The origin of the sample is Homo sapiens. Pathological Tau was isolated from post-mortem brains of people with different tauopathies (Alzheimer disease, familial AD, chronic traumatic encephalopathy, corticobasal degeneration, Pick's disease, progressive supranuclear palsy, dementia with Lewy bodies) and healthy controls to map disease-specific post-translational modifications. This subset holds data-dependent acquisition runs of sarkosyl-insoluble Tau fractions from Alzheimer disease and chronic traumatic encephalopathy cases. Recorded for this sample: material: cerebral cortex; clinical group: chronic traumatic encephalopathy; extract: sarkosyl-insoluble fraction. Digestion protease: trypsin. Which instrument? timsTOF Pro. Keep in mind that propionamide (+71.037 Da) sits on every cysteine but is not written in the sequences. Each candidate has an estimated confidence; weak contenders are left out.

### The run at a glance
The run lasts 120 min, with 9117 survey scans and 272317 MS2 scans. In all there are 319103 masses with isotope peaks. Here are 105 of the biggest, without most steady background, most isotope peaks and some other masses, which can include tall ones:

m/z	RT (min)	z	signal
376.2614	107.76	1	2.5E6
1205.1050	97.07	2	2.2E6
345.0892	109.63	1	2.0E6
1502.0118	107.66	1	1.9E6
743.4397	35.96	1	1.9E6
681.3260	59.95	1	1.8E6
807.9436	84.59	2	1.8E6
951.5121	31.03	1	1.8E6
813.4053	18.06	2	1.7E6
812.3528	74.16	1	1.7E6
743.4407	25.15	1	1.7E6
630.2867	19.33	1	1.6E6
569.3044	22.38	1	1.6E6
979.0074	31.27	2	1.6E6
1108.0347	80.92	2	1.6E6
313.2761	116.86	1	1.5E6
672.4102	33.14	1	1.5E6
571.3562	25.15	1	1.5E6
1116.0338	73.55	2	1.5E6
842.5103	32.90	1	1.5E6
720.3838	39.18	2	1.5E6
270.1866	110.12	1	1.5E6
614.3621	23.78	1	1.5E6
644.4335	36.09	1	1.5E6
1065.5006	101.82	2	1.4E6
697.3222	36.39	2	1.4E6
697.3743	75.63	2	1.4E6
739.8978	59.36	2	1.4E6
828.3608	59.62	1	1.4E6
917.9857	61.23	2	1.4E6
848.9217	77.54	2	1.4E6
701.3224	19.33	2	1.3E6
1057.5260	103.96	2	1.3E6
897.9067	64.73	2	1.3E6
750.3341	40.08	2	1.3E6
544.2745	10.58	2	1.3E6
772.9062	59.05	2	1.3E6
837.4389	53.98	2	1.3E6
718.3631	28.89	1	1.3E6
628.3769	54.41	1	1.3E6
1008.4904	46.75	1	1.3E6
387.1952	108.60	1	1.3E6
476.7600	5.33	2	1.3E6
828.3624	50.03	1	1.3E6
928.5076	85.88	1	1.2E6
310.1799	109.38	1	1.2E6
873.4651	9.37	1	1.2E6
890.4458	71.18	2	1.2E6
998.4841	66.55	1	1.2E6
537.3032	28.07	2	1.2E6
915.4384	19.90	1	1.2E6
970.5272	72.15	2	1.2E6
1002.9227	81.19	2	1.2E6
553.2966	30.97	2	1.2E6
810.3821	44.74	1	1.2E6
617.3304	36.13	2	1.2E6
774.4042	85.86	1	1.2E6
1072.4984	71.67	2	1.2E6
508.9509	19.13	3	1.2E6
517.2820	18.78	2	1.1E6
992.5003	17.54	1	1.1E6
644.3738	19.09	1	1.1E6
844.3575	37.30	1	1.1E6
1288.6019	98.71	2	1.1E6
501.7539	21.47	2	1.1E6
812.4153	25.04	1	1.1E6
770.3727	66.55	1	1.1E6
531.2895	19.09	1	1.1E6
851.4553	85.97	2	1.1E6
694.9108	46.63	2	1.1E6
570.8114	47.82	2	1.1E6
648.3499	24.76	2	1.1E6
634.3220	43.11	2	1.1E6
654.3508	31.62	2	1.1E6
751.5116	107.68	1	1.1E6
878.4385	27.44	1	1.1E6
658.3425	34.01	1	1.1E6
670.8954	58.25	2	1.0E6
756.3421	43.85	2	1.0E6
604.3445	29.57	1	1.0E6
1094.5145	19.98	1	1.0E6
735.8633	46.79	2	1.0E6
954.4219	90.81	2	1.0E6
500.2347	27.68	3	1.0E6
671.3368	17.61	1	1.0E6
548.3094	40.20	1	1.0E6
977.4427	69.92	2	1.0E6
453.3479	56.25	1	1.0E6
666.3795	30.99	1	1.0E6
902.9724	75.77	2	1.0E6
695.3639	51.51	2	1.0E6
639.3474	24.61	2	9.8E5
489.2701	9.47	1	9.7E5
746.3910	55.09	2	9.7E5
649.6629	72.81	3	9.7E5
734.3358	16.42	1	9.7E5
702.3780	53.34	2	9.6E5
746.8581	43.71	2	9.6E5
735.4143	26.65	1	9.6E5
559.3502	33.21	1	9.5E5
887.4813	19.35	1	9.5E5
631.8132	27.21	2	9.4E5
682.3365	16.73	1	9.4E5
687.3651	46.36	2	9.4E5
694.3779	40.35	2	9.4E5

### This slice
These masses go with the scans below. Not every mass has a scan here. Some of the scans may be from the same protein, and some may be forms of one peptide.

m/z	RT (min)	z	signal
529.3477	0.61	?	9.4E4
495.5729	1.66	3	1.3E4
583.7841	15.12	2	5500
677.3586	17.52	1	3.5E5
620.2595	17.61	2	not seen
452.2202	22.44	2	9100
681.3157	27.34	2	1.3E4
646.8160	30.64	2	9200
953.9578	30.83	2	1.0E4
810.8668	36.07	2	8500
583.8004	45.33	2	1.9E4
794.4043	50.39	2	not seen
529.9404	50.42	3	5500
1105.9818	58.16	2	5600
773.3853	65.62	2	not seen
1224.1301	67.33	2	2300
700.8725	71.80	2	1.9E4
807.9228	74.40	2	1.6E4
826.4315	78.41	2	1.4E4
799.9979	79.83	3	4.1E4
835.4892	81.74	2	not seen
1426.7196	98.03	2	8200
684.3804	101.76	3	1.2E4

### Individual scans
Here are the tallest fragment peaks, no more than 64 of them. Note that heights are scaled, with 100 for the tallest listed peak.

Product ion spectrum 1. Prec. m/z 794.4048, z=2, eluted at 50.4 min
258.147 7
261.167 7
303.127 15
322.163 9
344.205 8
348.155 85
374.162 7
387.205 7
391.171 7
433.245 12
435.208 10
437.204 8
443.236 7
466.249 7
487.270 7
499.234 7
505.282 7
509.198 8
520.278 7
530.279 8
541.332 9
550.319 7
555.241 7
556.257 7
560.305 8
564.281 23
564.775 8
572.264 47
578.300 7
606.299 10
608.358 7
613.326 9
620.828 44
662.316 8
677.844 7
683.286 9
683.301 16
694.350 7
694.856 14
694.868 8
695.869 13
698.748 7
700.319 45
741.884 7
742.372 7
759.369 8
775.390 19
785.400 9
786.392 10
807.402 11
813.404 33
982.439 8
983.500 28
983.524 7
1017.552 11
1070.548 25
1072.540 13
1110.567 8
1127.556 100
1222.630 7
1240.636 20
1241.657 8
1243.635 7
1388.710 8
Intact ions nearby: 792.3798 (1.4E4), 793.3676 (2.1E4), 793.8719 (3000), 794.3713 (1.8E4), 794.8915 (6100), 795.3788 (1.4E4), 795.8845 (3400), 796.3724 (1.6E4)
Sequence: AEFLGSGLLQHNCK
Confidence in the match: 0.99
Source protein: Long-chain-fatty-acid--CoA ligase 6 (ACSL6, Q9UKU0)
Identified fragments: 348.155 b3+, 435.208 y3+, 443.236 b4-H2O+, 555.241 y4-NH3+, 564.281 y10++, 572.264 y4+, 620.828 y11++, 662.316 b7+, 683.286 y5-NH3+, 694.350 y12++, 700.319 y5+, 775.390 b8+, 785.400 p-H2O++, 813.404 y6+, 983.500 y8+, 1070.548 y9+, 1127.556 y10+, 1222.630 y11-H2O+, 1240.636 y11+

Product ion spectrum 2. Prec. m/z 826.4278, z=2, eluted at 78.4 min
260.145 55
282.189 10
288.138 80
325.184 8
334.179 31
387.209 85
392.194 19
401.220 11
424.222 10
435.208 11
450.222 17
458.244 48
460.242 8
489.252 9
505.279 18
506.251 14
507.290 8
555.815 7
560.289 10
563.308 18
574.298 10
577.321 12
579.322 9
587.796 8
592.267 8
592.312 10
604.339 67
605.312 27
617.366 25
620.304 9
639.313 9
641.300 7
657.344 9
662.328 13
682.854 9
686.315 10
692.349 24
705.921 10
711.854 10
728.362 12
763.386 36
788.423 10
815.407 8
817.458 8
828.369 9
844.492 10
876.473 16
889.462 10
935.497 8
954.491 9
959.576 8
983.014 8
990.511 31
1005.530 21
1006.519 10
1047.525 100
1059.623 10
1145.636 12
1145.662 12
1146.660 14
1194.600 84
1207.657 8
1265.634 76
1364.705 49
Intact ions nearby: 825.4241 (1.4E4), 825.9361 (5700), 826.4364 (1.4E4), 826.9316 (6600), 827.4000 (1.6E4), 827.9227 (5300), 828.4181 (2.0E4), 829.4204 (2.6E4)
Sequence: CLVAFGNLAELESSK
Confidence in the match: 0.99
Source protein: Rap1 GTPase-GDP dissociation stimulator 1 (RAP1GDS1, P52306)
Identified fragments: 260.145 a2+, 288.138 b2+, 387.209 b3+, 450.222 y4+, 458.244 b4+, 563.308 y5+, 577.321 a5+, 605.312 b5+, 662.328 b6+, 682.854 y13++, 692.349 y6+, 763.386 y7+, 876.473 y8+, 889.462 b8+, 990.511 y9+, 1047.525 y10+, 1194.600 y11+, 1265.634 y12+, 1364.705 y13+

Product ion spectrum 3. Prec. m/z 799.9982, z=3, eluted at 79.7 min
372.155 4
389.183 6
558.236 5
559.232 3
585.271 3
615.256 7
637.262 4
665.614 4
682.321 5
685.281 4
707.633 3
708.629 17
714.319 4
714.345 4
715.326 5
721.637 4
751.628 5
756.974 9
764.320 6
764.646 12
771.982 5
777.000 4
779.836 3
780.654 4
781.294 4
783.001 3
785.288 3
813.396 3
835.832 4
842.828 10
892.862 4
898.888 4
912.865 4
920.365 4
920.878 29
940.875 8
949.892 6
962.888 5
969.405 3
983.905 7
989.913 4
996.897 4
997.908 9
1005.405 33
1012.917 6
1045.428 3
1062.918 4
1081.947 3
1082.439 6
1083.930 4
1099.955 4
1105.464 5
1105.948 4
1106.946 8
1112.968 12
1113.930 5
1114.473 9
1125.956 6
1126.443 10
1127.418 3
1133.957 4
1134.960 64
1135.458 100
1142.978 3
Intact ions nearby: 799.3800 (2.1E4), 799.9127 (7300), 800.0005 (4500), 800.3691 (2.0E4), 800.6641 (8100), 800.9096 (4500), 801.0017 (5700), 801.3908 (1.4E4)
Sequence: not identified

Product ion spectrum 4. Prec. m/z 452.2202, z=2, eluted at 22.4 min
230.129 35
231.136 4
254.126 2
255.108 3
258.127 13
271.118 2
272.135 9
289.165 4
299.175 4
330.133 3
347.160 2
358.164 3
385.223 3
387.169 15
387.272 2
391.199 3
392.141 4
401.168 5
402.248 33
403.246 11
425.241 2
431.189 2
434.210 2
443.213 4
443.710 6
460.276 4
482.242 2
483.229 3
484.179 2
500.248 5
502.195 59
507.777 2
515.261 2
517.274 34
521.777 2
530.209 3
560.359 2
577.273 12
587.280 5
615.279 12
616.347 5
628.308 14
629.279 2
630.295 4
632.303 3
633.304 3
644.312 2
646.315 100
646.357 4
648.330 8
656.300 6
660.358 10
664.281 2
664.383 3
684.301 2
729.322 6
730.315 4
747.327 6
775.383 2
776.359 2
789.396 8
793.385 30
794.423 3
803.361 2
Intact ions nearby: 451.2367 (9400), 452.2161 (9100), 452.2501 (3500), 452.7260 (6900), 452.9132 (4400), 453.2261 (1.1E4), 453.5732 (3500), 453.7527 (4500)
Sequence: no peptide assigned

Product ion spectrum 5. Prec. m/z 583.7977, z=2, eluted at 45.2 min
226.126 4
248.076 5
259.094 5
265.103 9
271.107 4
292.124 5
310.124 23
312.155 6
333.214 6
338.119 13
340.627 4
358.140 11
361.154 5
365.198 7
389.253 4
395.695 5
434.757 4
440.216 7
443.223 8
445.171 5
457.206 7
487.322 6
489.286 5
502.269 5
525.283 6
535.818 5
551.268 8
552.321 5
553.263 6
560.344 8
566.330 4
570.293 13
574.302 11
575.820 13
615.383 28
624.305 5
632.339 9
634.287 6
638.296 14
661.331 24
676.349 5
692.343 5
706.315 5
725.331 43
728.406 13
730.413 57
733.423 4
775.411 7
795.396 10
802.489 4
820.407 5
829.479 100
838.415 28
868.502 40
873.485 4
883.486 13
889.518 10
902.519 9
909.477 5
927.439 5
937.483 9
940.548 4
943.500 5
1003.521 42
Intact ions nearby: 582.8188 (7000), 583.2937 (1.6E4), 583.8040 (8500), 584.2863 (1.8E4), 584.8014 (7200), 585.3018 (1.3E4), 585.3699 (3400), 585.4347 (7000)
Sequence: YCVDQNLLK
Confidence in the match: 0.99
Source protein: Thimet oligopeptidase (THOP1, P52888)
Identified fragments: 310.124 a2+, 338.119 b2+, 457.206 VDQN internal, 487.322 y4+, 502.269 y8++, 615.383 y5+, 730.413 y6+, 829.479 y7+, 1003.521 y8+

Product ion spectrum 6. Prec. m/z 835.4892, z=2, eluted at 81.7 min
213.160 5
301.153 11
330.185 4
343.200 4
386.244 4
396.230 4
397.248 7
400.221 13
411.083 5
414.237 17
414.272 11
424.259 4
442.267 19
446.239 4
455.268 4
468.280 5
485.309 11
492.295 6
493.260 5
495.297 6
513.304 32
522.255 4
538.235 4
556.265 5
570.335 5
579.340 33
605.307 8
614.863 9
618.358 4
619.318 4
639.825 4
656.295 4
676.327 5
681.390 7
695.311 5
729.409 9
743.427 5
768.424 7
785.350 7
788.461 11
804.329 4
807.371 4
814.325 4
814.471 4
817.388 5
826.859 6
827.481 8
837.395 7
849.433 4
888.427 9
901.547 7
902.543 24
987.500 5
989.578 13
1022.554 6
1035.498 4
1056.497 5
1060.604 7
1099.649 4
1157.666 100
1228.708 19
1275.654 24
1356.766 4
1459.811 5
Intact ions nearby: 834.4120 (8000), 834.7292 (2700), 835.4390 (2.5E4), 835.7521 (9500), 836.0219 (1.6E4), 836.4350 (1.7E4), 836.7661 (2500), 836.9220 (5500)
Sequence: IVTGAAPASPTVLGFLR
Confidence in the match: 0.99
Source protein: Long-chain-fatty-acid--CoA ligase 6 (ACSL6, Q9UKU0)
Identified fragments: 213.160 b2+, 301.153 TGAA internal, 414.272 a5+, 424.259 b5-H2O+, 442.267 b5+, 468.280 PTVLG internal, 485.309 a6+, 492.295 y4+, 495.297 y9++, 513.304 b6+, 570.335 y11-H2O++, 579.340 y11++, 614.863 y12++, 681.390 b8+, 729.409 y15++, 768.424 b9+, 788.461 y7-NH3+, 902.543 y8+, 989.578 y9+, 1060.604 y10+, 1157.666 y11+, 1228.708 y12+, 1356.766 y14+

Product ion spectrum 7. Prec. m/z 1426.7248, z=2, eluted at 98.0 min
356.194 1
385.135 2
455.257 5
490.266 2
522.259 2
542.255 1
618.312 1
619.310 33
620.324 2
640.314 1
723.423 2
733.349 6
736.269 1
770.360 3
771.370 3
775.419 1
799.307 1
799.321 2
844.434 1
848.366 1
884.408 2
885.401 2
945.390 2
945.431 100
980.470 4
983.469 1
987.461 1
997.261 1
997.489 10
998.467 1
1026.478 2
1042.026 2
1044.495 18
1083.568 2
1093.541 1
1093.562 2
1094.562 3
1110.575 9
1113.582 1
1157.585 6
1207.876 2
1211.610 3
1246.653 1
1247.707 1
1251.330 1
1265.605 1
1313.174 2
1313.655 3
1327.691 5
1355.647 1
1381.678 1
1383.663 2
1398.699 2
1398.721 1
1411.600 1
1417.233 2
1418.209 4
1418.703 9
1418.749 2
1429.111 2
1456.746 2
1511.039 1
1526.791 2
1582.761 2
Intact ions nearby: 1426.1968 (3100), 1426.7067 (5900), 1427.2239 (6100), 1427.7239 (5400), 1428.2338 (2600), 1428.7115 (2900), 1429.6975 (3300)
Sequence: NIQVDEANLLTWQGLIVPDNPPYDK
Confidence in the match: 0.99
Source protein: Ubiquitin-conjugating enzyme E2 L3 (UBE2L3, P68036)
Identified fragments: 356.194 b3+, 455.257 b4+, 522.259 y4+, 619.310 y5+, 733.349 y6+, 770.360 b7+, 848.366 y7+, 884.408 b8+, 945.431 y8+, 980.470 b9-NH3+, 997.489 b9+, 1026.478 y9-H2O+, 1044.495 y9+, 1093.562 b10-NH3+, 1110.575 b10+, 1157.585 y10+, 1211.610 b11+, 1313.174 y23++, 1327.691 y12+, 1418.209 p-NH3++, 1418.703 p-NH3++ isotope, 1582.761 b14+

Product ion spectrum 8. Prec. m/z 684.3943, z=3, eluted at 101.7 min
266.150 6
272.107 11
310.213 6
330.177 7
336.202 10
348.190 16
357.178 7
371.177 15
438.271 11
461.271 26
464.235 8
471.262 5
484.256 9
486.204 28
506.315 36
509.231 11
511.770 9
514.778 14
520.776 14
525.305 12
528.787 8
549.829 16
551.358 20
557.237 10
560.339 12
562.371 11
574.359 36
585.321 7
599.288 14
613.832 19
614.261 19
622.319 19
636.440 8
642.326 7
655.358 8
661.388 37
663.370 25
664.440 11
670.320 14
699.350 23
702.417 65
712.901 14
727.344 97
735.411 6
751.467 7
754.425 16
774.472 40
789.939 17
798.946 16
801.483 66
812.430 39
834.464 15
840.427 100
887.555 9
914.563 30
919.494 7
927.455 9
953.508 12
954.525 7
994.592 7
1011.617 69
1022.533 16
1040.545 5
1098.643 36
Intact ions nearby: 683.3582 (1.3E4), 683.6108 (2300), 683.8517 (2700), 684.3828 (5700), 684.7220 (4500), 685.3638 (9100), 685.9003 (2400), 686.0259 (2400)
Sequence: IPCVDAGLISPLVQLLNSK
Confidence in the match: 0.99
Source protein: Rap1 GTPase-GDP dissociation stimulator 1 (RAP1GDS1, P52306)
Identified fragments: 272.107 PC internal, 310.213 PLV internal, 330.177 y3-H2O+, 348.190 y3+, 357.178 DAGL internal, 371.177 PCV internal, 438.271 PLVQ internal, 461.271 y4+, 484.256 b4+, 486.204 PCVD internal, 506.315 y9++, 549.829 y10++, 551.358 PLVQL internal, 557.237 PCVDA internal, 574.359 y5+, 599.288 b5+, 614.261 PCVDAG internal, 642.326 a6+, 664.440 PLVQLL internal, 670.320 b6+, 699.350 a7+, 702.417 y6+, 727.344 b7+, 801.483 y7+, 812.430 a8+, 840.427 b8+, 914.563 y8+, 953.508 b9+, 994.592 y9-NH3+, 1011.617 y9+, 1022.533 b10-H2O+, 1040.545 b10+, 1098.643 y10+

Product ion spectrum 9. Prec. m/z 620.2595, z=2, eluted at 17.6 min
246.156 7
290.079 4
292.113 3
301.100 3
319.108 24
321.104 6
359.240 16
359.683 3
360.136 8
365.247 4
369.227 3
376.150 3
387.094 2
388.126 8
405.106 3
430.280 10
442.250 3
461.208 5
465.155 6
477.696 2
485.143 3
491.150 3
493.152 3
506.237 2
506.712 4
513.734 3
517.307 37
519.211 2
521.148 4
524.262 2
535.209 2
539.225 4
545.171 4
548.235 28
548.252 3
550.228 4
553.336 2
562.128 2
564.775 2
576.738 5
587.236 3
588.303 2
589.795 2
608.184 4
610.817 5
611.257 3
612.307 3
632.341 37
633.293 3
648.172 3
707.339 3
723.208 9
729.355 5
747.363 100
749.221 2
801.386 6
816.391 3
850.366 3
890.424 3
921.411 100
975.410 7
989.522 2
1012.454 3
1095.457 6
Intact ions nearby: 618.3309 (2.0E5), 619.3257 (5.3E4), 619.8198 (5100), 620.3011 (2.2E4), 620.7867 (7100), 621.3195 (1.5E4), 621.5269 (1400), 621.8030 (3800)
Sequence: SGCCDDSALAR
Confidence in the match: 0.99
Source protein: Calmodulin-regulated spectrin-associated protein 3 (CAMSAP3, Q9P1Y5)
Identified fragments: 246.156 y2+, 290.079 CD internal, 301.100 b3-H2O+, 319.108 b3+, 359.240 y3+, 405.106 CDD internal, 430.280 y4+, 461.208 y8++, 493.152 b4+, 517.307 y5+, 521.148 GCCD internal, 539.225 y9-H2O++, 548.235 y9++, 576.738 y10++, 608.184 b5+, 611.257 p-H2O++, 632.341 y6+, 723.208 b6+, 729.355 y7-H2O+, 747.363 y7+, 921.411 y8+, 1095.457 y9+

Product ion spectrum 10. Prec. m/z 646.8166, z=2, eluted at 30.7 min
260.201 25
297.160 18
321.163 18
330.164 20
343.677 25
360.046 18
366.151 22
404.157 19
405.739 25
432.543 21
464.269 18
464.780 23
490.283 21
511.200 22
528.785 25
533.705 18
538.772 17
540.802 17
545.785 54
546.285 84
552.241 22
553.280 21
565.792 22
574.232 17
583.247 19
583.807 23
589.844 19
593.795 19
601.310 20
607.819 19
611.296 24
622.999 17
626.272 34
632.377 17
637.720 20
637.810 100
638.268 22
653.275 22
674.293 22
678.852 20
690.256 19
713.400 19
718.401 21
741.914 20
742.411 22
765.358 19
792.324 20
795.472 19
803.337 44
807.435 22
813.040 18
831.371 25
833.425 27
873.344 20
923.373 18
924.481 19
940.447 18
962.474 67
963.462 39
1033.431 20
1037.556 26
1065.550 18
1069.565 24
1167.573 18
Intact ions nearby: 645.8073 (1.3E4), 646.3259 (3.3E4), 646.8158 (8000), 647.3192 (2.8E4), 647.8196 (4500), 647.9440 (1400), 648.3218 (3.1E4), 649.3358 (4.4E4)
Sequence: SDKEDDITELK
Confidence in the match: 0.99
Source protein: Rap1 GTPase-GDP dissociation stimulator 1 (RAP1GDS1, P52306)
Identified fragments: 260.201 y2+, 330.164 DIT internal, 490.283 y4+, 545.785 y9++, 637.810 p-H2O++, 690.256 b6+, 718.401 y6+, 803.337 b7+, 833.425 y7+, 962.474 y8+, 1033.431 b9+

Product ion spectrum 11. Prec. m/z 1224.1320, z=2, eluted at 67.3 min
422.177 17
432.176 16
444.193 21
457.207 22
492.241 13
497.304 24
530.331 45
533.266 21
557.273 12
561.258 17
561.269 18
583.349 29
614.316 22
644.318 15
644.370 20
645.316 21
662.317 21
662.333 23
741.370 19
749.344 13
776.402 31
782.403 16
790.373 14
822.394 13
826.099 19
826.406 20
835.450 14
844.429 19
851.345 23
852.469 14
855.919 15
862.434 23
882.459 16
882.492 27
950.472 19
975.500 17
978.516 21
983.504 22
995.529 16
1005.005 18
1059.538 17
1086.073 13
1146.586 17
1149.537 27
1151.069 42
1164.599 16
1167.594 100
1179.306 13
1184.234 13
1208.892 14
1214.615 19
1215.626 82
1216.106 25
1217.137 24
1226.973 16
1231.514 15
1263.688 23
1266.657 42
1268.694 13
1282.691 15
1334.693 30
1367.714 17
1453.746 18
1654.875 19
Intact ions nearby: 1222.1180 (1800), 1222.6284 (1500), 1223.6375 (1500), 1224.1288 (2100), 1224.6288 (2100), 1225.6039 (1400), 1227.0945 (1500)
Sequence: IYSQSTLSLSTVAN[+0.9840]EAHNNLGVK
Confidence in the match: 0.60
Source protein: Calmodulin-regulated spectrin-associated protein 3 (CAMSAP3, Q9P1Y5), if the peptide is right
Identified fragments: 492.241 b4+, 530.331 y5+, 561.269 b5-H2O+, 644.370 y6+, 662.317 b6-H2O+, 835.450 y8-NH3+, 852.469 y8+, 862.434 b8-H2O+, 950.472 b18-H2O++, 975.500 b9-H2O+, 978.516 y19++, 1151.069 b22++, 1164.599 b11-NH3+, 1167.594 y11+, 1215.626 p-NH3++, 1266.657 y12+, 1334.693 b13-NH3+, 1367.714 y13+

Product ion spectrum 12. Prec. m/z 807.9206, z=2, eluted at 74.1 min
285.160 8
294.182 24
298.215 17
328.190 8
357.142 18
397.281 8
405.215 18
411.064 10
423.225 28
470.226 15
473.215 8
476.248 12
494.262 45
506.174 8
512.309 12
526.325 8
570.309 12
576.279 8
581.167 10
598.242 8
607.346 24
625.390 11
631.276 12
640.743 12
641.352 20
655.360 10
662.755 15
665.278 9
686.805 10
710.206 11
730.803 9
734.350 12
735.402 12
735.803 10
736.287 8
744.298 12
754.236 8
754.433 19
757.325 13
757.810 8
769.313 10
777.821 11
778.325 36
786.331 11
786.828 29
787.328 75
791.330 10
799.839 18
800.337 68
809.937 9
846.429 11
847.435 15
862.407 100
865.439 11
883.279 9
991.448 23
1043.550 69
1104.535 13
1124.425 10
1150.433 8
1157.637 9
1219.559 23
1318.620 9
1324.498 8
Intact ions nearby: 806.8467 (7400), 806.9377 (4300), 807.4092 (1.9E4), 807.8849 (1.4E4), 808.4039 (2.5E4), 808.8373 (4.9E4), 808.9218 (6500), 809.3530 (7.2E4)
Sequence: GQVCLPVISAENWK
Confidence in the match: 0.75
Source protein: Ubiquitin-conjugating enzyme E2 L3 (UBE2L3, P68036) (or a close relative), if the peptide is right
Identified fragments: 285.160 b3+, 570.309 y10-NH3++, 576.279 y4+, 734.350 y6+, 847.435 y7+, 1043.550 y9+

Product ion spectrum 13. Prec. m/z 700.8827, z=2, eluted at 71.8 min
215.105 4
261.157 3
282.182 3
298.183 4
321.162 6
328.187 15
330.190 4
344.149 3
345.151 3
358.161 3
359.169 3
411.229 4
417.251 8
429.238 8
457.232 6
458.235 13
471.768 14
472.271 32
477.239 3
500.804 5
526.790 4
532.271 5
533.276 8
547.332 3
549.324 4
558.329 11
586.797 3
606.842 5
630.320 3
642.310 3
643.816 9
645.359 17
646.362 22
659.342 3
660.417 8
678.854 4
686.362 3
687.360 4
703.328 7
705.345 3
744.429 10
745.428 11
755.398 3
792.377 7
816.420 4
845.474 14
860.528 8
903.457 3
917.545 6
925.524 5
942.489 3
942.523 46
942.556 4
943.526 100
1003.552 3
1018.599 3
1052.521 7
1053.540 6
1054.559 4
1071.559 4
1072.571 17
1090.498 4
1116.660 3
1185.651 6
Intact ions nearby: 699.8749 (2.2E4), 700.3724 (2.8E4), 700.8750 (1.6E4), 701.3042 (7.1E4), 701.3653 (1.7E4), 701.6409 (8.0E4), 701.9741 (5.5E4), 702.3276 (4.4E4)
Sequence: GLDPTGTVILLCK
Confidence in the match: 0.90
Source protein: Superkiller complex protein 2 (SKIC2, Q15477)
Identified fragments: 321.162 y2+, 500.804 y9-H2O++, 547.332 y4+, 549.324 y10-H2O++, 558.329 y10++, 606.842 y11-H2O++, 642.310 b7+, 660.417 y5+, 860.528 y7+, 917.545 y8+, 1018.599 y9+

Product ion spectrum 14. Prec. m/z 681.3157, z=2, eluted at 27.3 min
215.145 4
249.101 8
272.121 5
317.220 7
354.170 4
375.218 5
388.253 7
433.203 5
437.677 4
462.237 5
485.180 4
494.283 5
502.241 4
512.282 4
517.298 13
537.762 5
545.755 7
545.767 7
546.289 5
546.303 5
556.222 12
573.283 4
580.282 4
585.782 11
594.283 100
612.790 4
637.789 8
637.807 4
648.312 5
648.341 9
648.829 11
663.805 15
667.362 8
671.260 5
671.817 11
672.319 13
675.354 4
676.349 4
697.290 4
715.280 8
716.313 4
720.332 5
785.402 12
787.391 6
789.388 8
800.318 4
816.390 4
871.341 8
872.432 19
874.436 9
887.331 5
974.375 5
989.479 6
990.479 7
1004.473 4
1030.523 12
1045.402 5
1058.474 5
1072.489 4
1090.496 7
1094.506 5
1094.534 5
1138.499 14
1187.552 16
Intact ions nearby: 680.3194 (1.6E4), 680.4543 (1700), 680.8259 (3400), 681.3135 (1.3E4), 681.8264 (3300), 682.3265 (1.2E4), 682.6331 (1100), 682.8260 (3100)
Sequence: SSPSMSHMEALGK
Confidence in the match: 0.99
Source protein: Calmodulin-regulated spectrin-associated protein 3 (CAMSAP3, Q9P1Y5)
Identified fragments: 272.121 b3+, 317.220 y3+, 388.253 y4+, 485.180 SHME internal, 502.241 y9++, 517.298 y5+, 545.755 y10++, 594.283 y11++, 637.789 y12++, 648.341 y6+, 671.260 PSMSHM internal, 672.319 p-H2O++, 785.402 y7+, 872.432 y8+, 974.375 b9+, 1045.402 b10+, 1072.489 y10-H2O+, 1090.496 y10+, 1187.552 y11+

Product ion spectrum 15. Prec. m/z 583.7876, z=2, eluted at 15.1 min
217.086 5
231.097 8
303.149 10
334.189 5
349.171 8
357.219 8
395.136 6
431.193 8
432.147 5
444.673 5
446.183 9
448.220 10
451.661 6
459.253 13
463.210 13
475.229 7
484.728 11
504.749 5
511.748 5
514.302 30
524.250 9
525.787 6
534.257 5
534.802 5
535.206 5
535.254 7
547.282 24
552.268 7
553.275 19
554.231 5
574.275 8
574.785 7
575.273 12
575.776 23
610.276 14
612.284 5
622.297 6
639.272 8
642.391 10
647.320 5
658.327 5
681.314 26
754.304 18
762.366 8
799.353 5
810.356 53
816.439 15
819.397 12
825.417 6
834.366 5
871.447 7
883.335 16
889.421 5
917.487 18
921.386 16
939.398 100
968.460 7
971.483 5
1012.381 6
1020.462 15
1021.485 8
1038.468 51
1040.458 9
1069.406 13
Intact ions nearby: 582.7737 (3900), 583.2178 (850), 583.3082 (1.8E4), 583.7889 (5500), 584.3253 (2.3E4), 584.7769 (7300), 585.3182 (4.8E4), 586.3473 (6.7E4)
Sequence: KVEEAFNCR
Confidence in the match: 0.99
Source protein: Thimet oligopeptidase (THOP1, P52888)
Identified fragments: 446.183 y3-NH3+, 463.210 y3+, 574.785 p-H2O++, 575.273 p-NH3++, 610.276 y4+, 681.314 y5+, 810.356 y6+, 921.386 y7-H2O+, 939.398 y7+, 1020.462 y8-H2O+, 1038.468 y8+
Probable second peptide in the scan: VGEEDDGEYR/2 at m/z 584.74, with 524.250 y4+, 639.272 y5+, 754.304 y6+, 1012.381 y8+, 1069.406 y9+

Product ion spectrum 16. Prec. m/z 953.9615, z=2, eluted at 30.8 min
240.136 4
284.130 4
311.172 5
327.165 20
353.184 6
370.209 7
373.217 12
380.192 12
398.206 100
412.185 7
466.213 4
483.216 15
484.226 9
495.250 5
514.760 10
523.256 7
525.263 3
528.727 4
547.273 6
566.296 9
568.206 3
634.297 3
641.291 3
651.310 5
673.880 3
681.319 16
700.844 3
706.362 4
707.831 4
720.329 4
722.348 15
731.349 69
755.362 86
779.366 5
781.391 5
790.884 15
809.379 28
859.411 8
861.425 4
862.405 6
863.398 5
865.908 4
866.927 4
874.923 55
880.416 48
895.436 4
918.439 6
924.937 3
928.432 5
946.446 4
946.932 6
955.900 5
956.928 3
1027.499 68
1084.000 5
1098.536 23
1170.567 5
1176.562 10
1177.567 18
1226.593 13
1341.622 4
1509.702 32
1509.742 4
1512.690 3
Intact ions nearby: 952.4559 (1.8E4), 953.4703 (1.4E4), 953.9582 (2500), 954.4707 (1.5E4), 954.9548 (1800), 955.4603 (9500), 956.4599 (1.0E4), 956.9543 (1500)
Sequence: ASPAAPADGAAPAQPSCPTR
Confidence in the match: 0.99
Source protein: a variant or close relative of Calmodulin-regulated spectrin-associated protein 3 (CAMSAP3, Q9P1Y5)
Identified fragments: 240.136 PAA internal, 311.172 AAPA internal, 327.165 b4+, 370.209 a5+, 373.217 y3+, 380.192 b5-H2O+, 398.206 b5+, 412.185 PADGA internal, 483.216 PADGAA internal, 495.250 b6+, 566.296 b7+, 634.297 y5+, 681.319 b8+, 720.329 b9-H2O+, 731.349 y6+, 755.362 y15++, 790.884 y16++, 809.379 b10+, 859.411 y7+, 862.405 b11-H2O+, 865.908 y18-H2O++, 874.923 y18++, 880.416 b11+, 918.439 y19++, 1027.499 y9+, 1098.536 y10+, 1176.562 b14+, 1226.593 y12+, 1341.622 y13+, 1509.702 y15+

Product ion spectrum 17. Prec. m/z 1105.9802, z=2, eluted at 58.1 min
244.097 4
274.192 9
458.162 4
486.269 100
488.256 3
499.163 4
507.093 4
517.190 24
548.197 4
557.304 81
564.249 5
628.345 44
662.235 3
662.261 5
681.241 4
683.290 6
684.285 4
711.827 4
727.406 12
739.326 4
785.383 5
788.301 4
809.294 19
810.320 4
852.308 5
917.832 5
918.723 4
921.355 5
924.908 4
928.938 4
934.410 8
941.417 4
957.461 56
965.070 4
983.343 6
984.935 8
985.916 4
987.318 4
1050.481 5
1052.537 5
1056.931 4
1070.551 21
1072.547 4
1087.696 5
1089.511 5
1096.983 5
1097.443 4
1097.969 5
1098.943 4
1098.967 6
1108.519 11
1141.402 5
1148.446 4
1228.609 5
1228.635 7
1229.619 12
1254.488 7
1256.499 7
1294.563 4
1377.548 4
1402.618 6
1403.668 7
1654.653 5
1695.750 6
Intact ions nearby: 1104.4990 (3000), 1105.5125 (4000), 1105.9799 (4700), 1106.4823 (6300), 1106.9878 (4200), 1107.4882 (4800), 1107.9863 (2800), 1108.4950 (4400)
Sequence: DQSGEYECSALN[+0.9840]DVAAPDVR
Confidence in the match: 0.95
Source protein: Opioid-binding protein/cell adhesion molecule (OPCML, Q14982)
Identified fragments: 244.097 b2+, 274.192 y2+, 486.269 y4+, 517.190 b5+, 557.304 y5+, 628.345 y6+, 662.235 b6-H2O+, 727.406 y7+, 809.294 b7+, 957.461 y9+, 983.343 b8+, 1052.537 y10-H2O+, 1070.551 y10+, 1096.983 p-H2O++, 1141.402 b10+, 1228.609 y12+, 1254.488 b11+, 1654.653 b15+

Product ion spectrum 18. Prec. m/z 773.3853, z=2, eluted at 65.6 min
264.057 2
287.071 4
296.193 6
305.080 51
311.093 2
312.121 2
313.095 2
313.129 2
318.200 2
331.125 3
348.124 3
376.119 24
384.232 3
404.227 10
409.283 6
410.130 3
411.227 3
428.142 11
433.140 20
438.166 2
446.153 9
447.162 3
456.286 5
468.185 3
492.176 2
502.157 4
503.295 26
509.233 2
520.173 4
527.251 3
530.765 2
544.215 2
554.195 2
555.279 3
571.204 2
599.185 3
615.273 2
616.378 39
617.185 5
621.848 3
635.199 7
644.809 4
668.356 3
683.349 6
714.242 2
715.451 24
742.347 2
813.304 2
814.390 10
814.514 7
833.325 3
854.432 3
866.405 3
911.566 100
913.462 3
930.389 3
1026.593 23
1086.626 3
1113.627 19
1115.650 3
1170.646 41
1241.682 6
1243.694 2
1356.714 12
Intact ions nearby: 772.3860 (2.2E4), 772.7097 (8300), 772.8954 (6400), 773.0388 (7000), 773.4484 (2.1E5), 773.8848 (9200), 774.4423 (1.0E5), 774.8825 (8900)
Sequence: not identified

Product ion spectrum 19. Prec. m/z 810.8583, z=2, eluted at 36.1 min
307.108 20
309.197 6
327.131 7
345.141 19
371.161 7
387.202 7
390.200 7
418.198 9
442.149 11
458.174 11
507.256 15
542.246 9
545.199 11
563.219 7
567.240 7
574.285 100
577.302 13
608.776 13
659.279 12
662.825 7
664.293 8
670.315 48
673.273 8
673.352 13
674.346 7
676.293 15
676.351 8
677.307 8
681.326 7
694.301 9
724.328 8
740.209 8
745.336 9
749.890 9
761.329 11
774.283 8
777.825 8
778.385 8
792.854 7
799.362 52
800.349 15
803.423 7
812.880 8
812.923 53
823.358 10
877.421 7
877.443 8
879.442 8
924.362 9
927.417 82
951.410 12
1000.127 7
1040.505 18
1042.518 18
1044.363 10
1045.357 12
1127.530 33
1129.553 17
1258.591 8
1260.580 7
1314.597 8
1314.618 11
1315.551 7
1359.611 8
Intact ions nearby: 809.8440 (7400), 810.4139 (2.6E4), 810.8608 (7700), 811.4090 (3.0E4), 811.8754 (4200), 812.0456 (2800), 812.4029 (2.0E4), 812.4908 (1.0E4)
Sequence: SSSTMSLQEYSTSGR
Confidence in the match: 0.99
Source protein: Isoform 12 of Sorbin and SH3 domain-containing protein 1 (SORBS1, Q9BX66-12)
Identified fragments: 345.141 b4-H2O+, 507.256 y5+, 563.219 b6-H2O+, 670.315 y6+, 676.293 b7-H2O+, 694.301 b7+, 799.362 y7+, 927.417 y8+, 951.410 b9+, 1040.505 y9+, 1127.530 y10+, 1258.591 y11+, 1359.611 y12+

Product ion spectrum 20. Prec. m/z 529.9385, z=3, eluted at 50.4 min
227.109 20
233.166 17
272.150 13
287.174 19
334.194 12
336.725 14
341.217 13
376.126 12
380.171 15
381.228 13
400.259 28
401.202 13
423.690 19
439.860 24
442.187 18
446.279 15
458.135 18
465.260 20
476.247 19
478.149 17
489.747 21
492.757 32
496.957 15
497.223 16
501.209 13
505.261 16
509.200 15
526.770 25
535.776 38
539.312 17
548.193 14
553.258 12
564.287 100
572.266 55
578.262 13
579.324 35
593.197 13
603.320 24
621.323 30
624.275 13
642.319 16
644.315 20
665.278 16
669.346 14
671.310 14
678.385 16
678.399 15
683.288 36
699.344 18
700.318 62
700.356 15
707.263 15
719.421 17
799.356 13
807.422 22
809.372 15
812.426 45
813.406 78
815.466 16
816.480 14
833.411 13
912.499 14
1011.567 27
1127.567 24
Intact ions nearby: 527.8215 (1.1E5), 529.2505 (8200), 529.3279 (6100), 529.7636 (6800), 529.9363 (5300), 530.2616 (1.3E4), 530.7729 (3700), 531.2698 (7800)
Same neutral mass as scan 1, in a different charge state and at about the same time. Shared peaks include that scan's y4+, y5+, y6+, y10+ and y10++.
Sequence: AEFLGSGLLQHNCK
Confidence in the match: 0.90
Source protein: Long-chain-fatty-acid--CoA ligase 6 (ACSL6, Q9UKU0)
Identified fragments: 380.171 QHN internal, 526.770 y9-H2O++, 535.776 y9++, 564.287 y10++, 572.266 y4+, 700.318 y5+, 813.406 y6+, 1127.567 y10+

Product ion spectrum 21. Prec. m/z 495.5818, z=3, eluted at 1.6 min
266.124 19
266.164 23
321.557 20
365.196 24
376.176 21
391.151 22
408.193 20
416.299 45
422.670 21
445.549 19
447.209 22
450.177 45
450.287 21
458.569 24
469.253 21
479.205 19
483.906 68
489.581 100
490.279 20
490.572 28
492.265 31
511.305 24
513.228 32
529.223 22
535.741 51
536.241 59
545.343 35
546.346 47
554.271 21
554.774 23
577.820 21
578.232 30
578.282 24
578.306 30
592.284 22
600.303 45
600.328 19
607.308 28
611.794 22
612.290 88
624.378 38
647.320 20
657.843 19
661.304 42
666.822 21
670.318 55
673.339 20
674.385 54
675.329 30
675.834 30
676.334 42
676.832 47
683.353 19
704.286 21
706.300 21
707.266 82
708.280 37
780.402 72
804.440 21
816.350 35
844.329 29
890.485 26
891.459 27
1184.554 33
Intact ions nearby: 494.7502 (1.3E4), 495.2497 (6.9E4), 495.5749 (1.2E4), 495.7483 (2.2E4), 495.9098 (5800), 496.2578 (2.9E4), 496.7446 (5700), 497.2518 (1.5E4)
Sequence: QGSGHQEHINIHK
Confidence in the match: 0.70
Source protein: Src substrate cortactin (CTTN, Q14247), if the peptide is right
Identified fragments: 365.196 HIN internal, 422.670 b8-NH3++, 450.177 b5-NH3+, 479.205 b9-NH3++, 489.581 p-H2O+++, 511.305 y4+, 535.741 b10-H2O++, 536.241 b10-NH3++, 578.232 b6-NH3+, 578.306 y9++, 592.284 b11-H2O++, 624.378 y5+, 661.304 b12-NH3++, 670.318 y12-NH3++, 706.300 b7-H2O+, 707.266 b7-NH3+, 844.329 b8-NH3+, 890.485 y7+, 1184.554 b11-NH3+

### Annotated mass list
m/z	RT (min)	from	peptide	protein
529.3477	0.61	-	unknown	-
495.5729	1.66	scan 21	QGSGHQEHINIHK (uncertain)	CTTN, if the peptide is right
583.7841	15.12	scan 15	KVEEAFNCR	THOP1
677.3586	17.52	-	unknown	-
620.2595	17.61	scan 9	SGCCDDSALAR	CAMSAP3
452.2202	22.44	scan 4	unknown	-
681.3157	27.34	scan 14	SSPSMSHMEALGK	CAMSAP3
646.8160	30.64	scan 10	SDKEDDITELK	RAP1GDS1
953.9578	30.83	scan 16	ASPAAPADGAAPAQPSCPTR	a variant or close relative of CAMSAP3
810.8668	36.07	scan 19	SSSTMSLQEYSTSGR	SORBS1
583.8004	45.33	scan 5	YCVDQNLLK	THOP1
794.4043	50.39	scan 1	AEFLGSGLLQHNCK	ACSL6
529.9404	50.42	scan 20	AEFLGSGLLQHNCK	ACSL6
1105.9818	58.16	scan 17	DQSGEYECSALN[+0.9840]DVAAPDVR	OPCML
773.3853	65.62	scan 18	unknown	-
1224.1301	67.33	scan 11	IYSQSTLSLSTVAN[+0.9840]EAHNNLGVK (uncertain)	CAMSAP3, if the peptide is right
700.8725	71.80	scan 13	GLDPTGTVILLCK	SKIC2
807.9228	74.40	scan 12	GQVCLPVISAENWK (uncertain)	UBE2L3 (or a close relative), if the peptide is right
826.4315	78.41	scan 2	CLVAFGNLAELESSK	RAP1GDS1
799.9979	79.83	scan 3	unknown	-
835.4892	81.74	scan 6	IVTGAAPASPTVLGFLR	ACSL6
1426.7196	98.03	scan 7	NIQVDEANLLTWQGLIVPDNPPYDK	UBE2L3
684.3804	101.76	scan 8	IPCVDAGLISPLVQLLNSK	RAP1GDS1

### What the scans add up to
- Scans 1, 6 and 20: 2 peptides of Long-chain-fatty-acid--CoA ligase 6 (ACSL6, Q9UKU0). These scans cover residues 130-143 and 431-447 of its 697 residues.
- Scans 2, 8 and 10: 3 peptides of Rap1 GTPase-GDP dissociation stimulator 1 (RAP1GDS1, P52306). These scans cover residues 83-101, 202-216 and 280-290 of its 607 residues.
- Scans 5 and 15: 2 peptides of Thimet oligopeptidase (THOP1, P52888). These scans cover residues 239-247 and 349-357 of its 689 residues.
- Scans 9, 14 and 16: 3 peptides of Calmodulin-regulated spectrin-associated protein 3 (CAMSAP3, Q9P1Y5) or of its close relatives. Scan 11 may belong here too.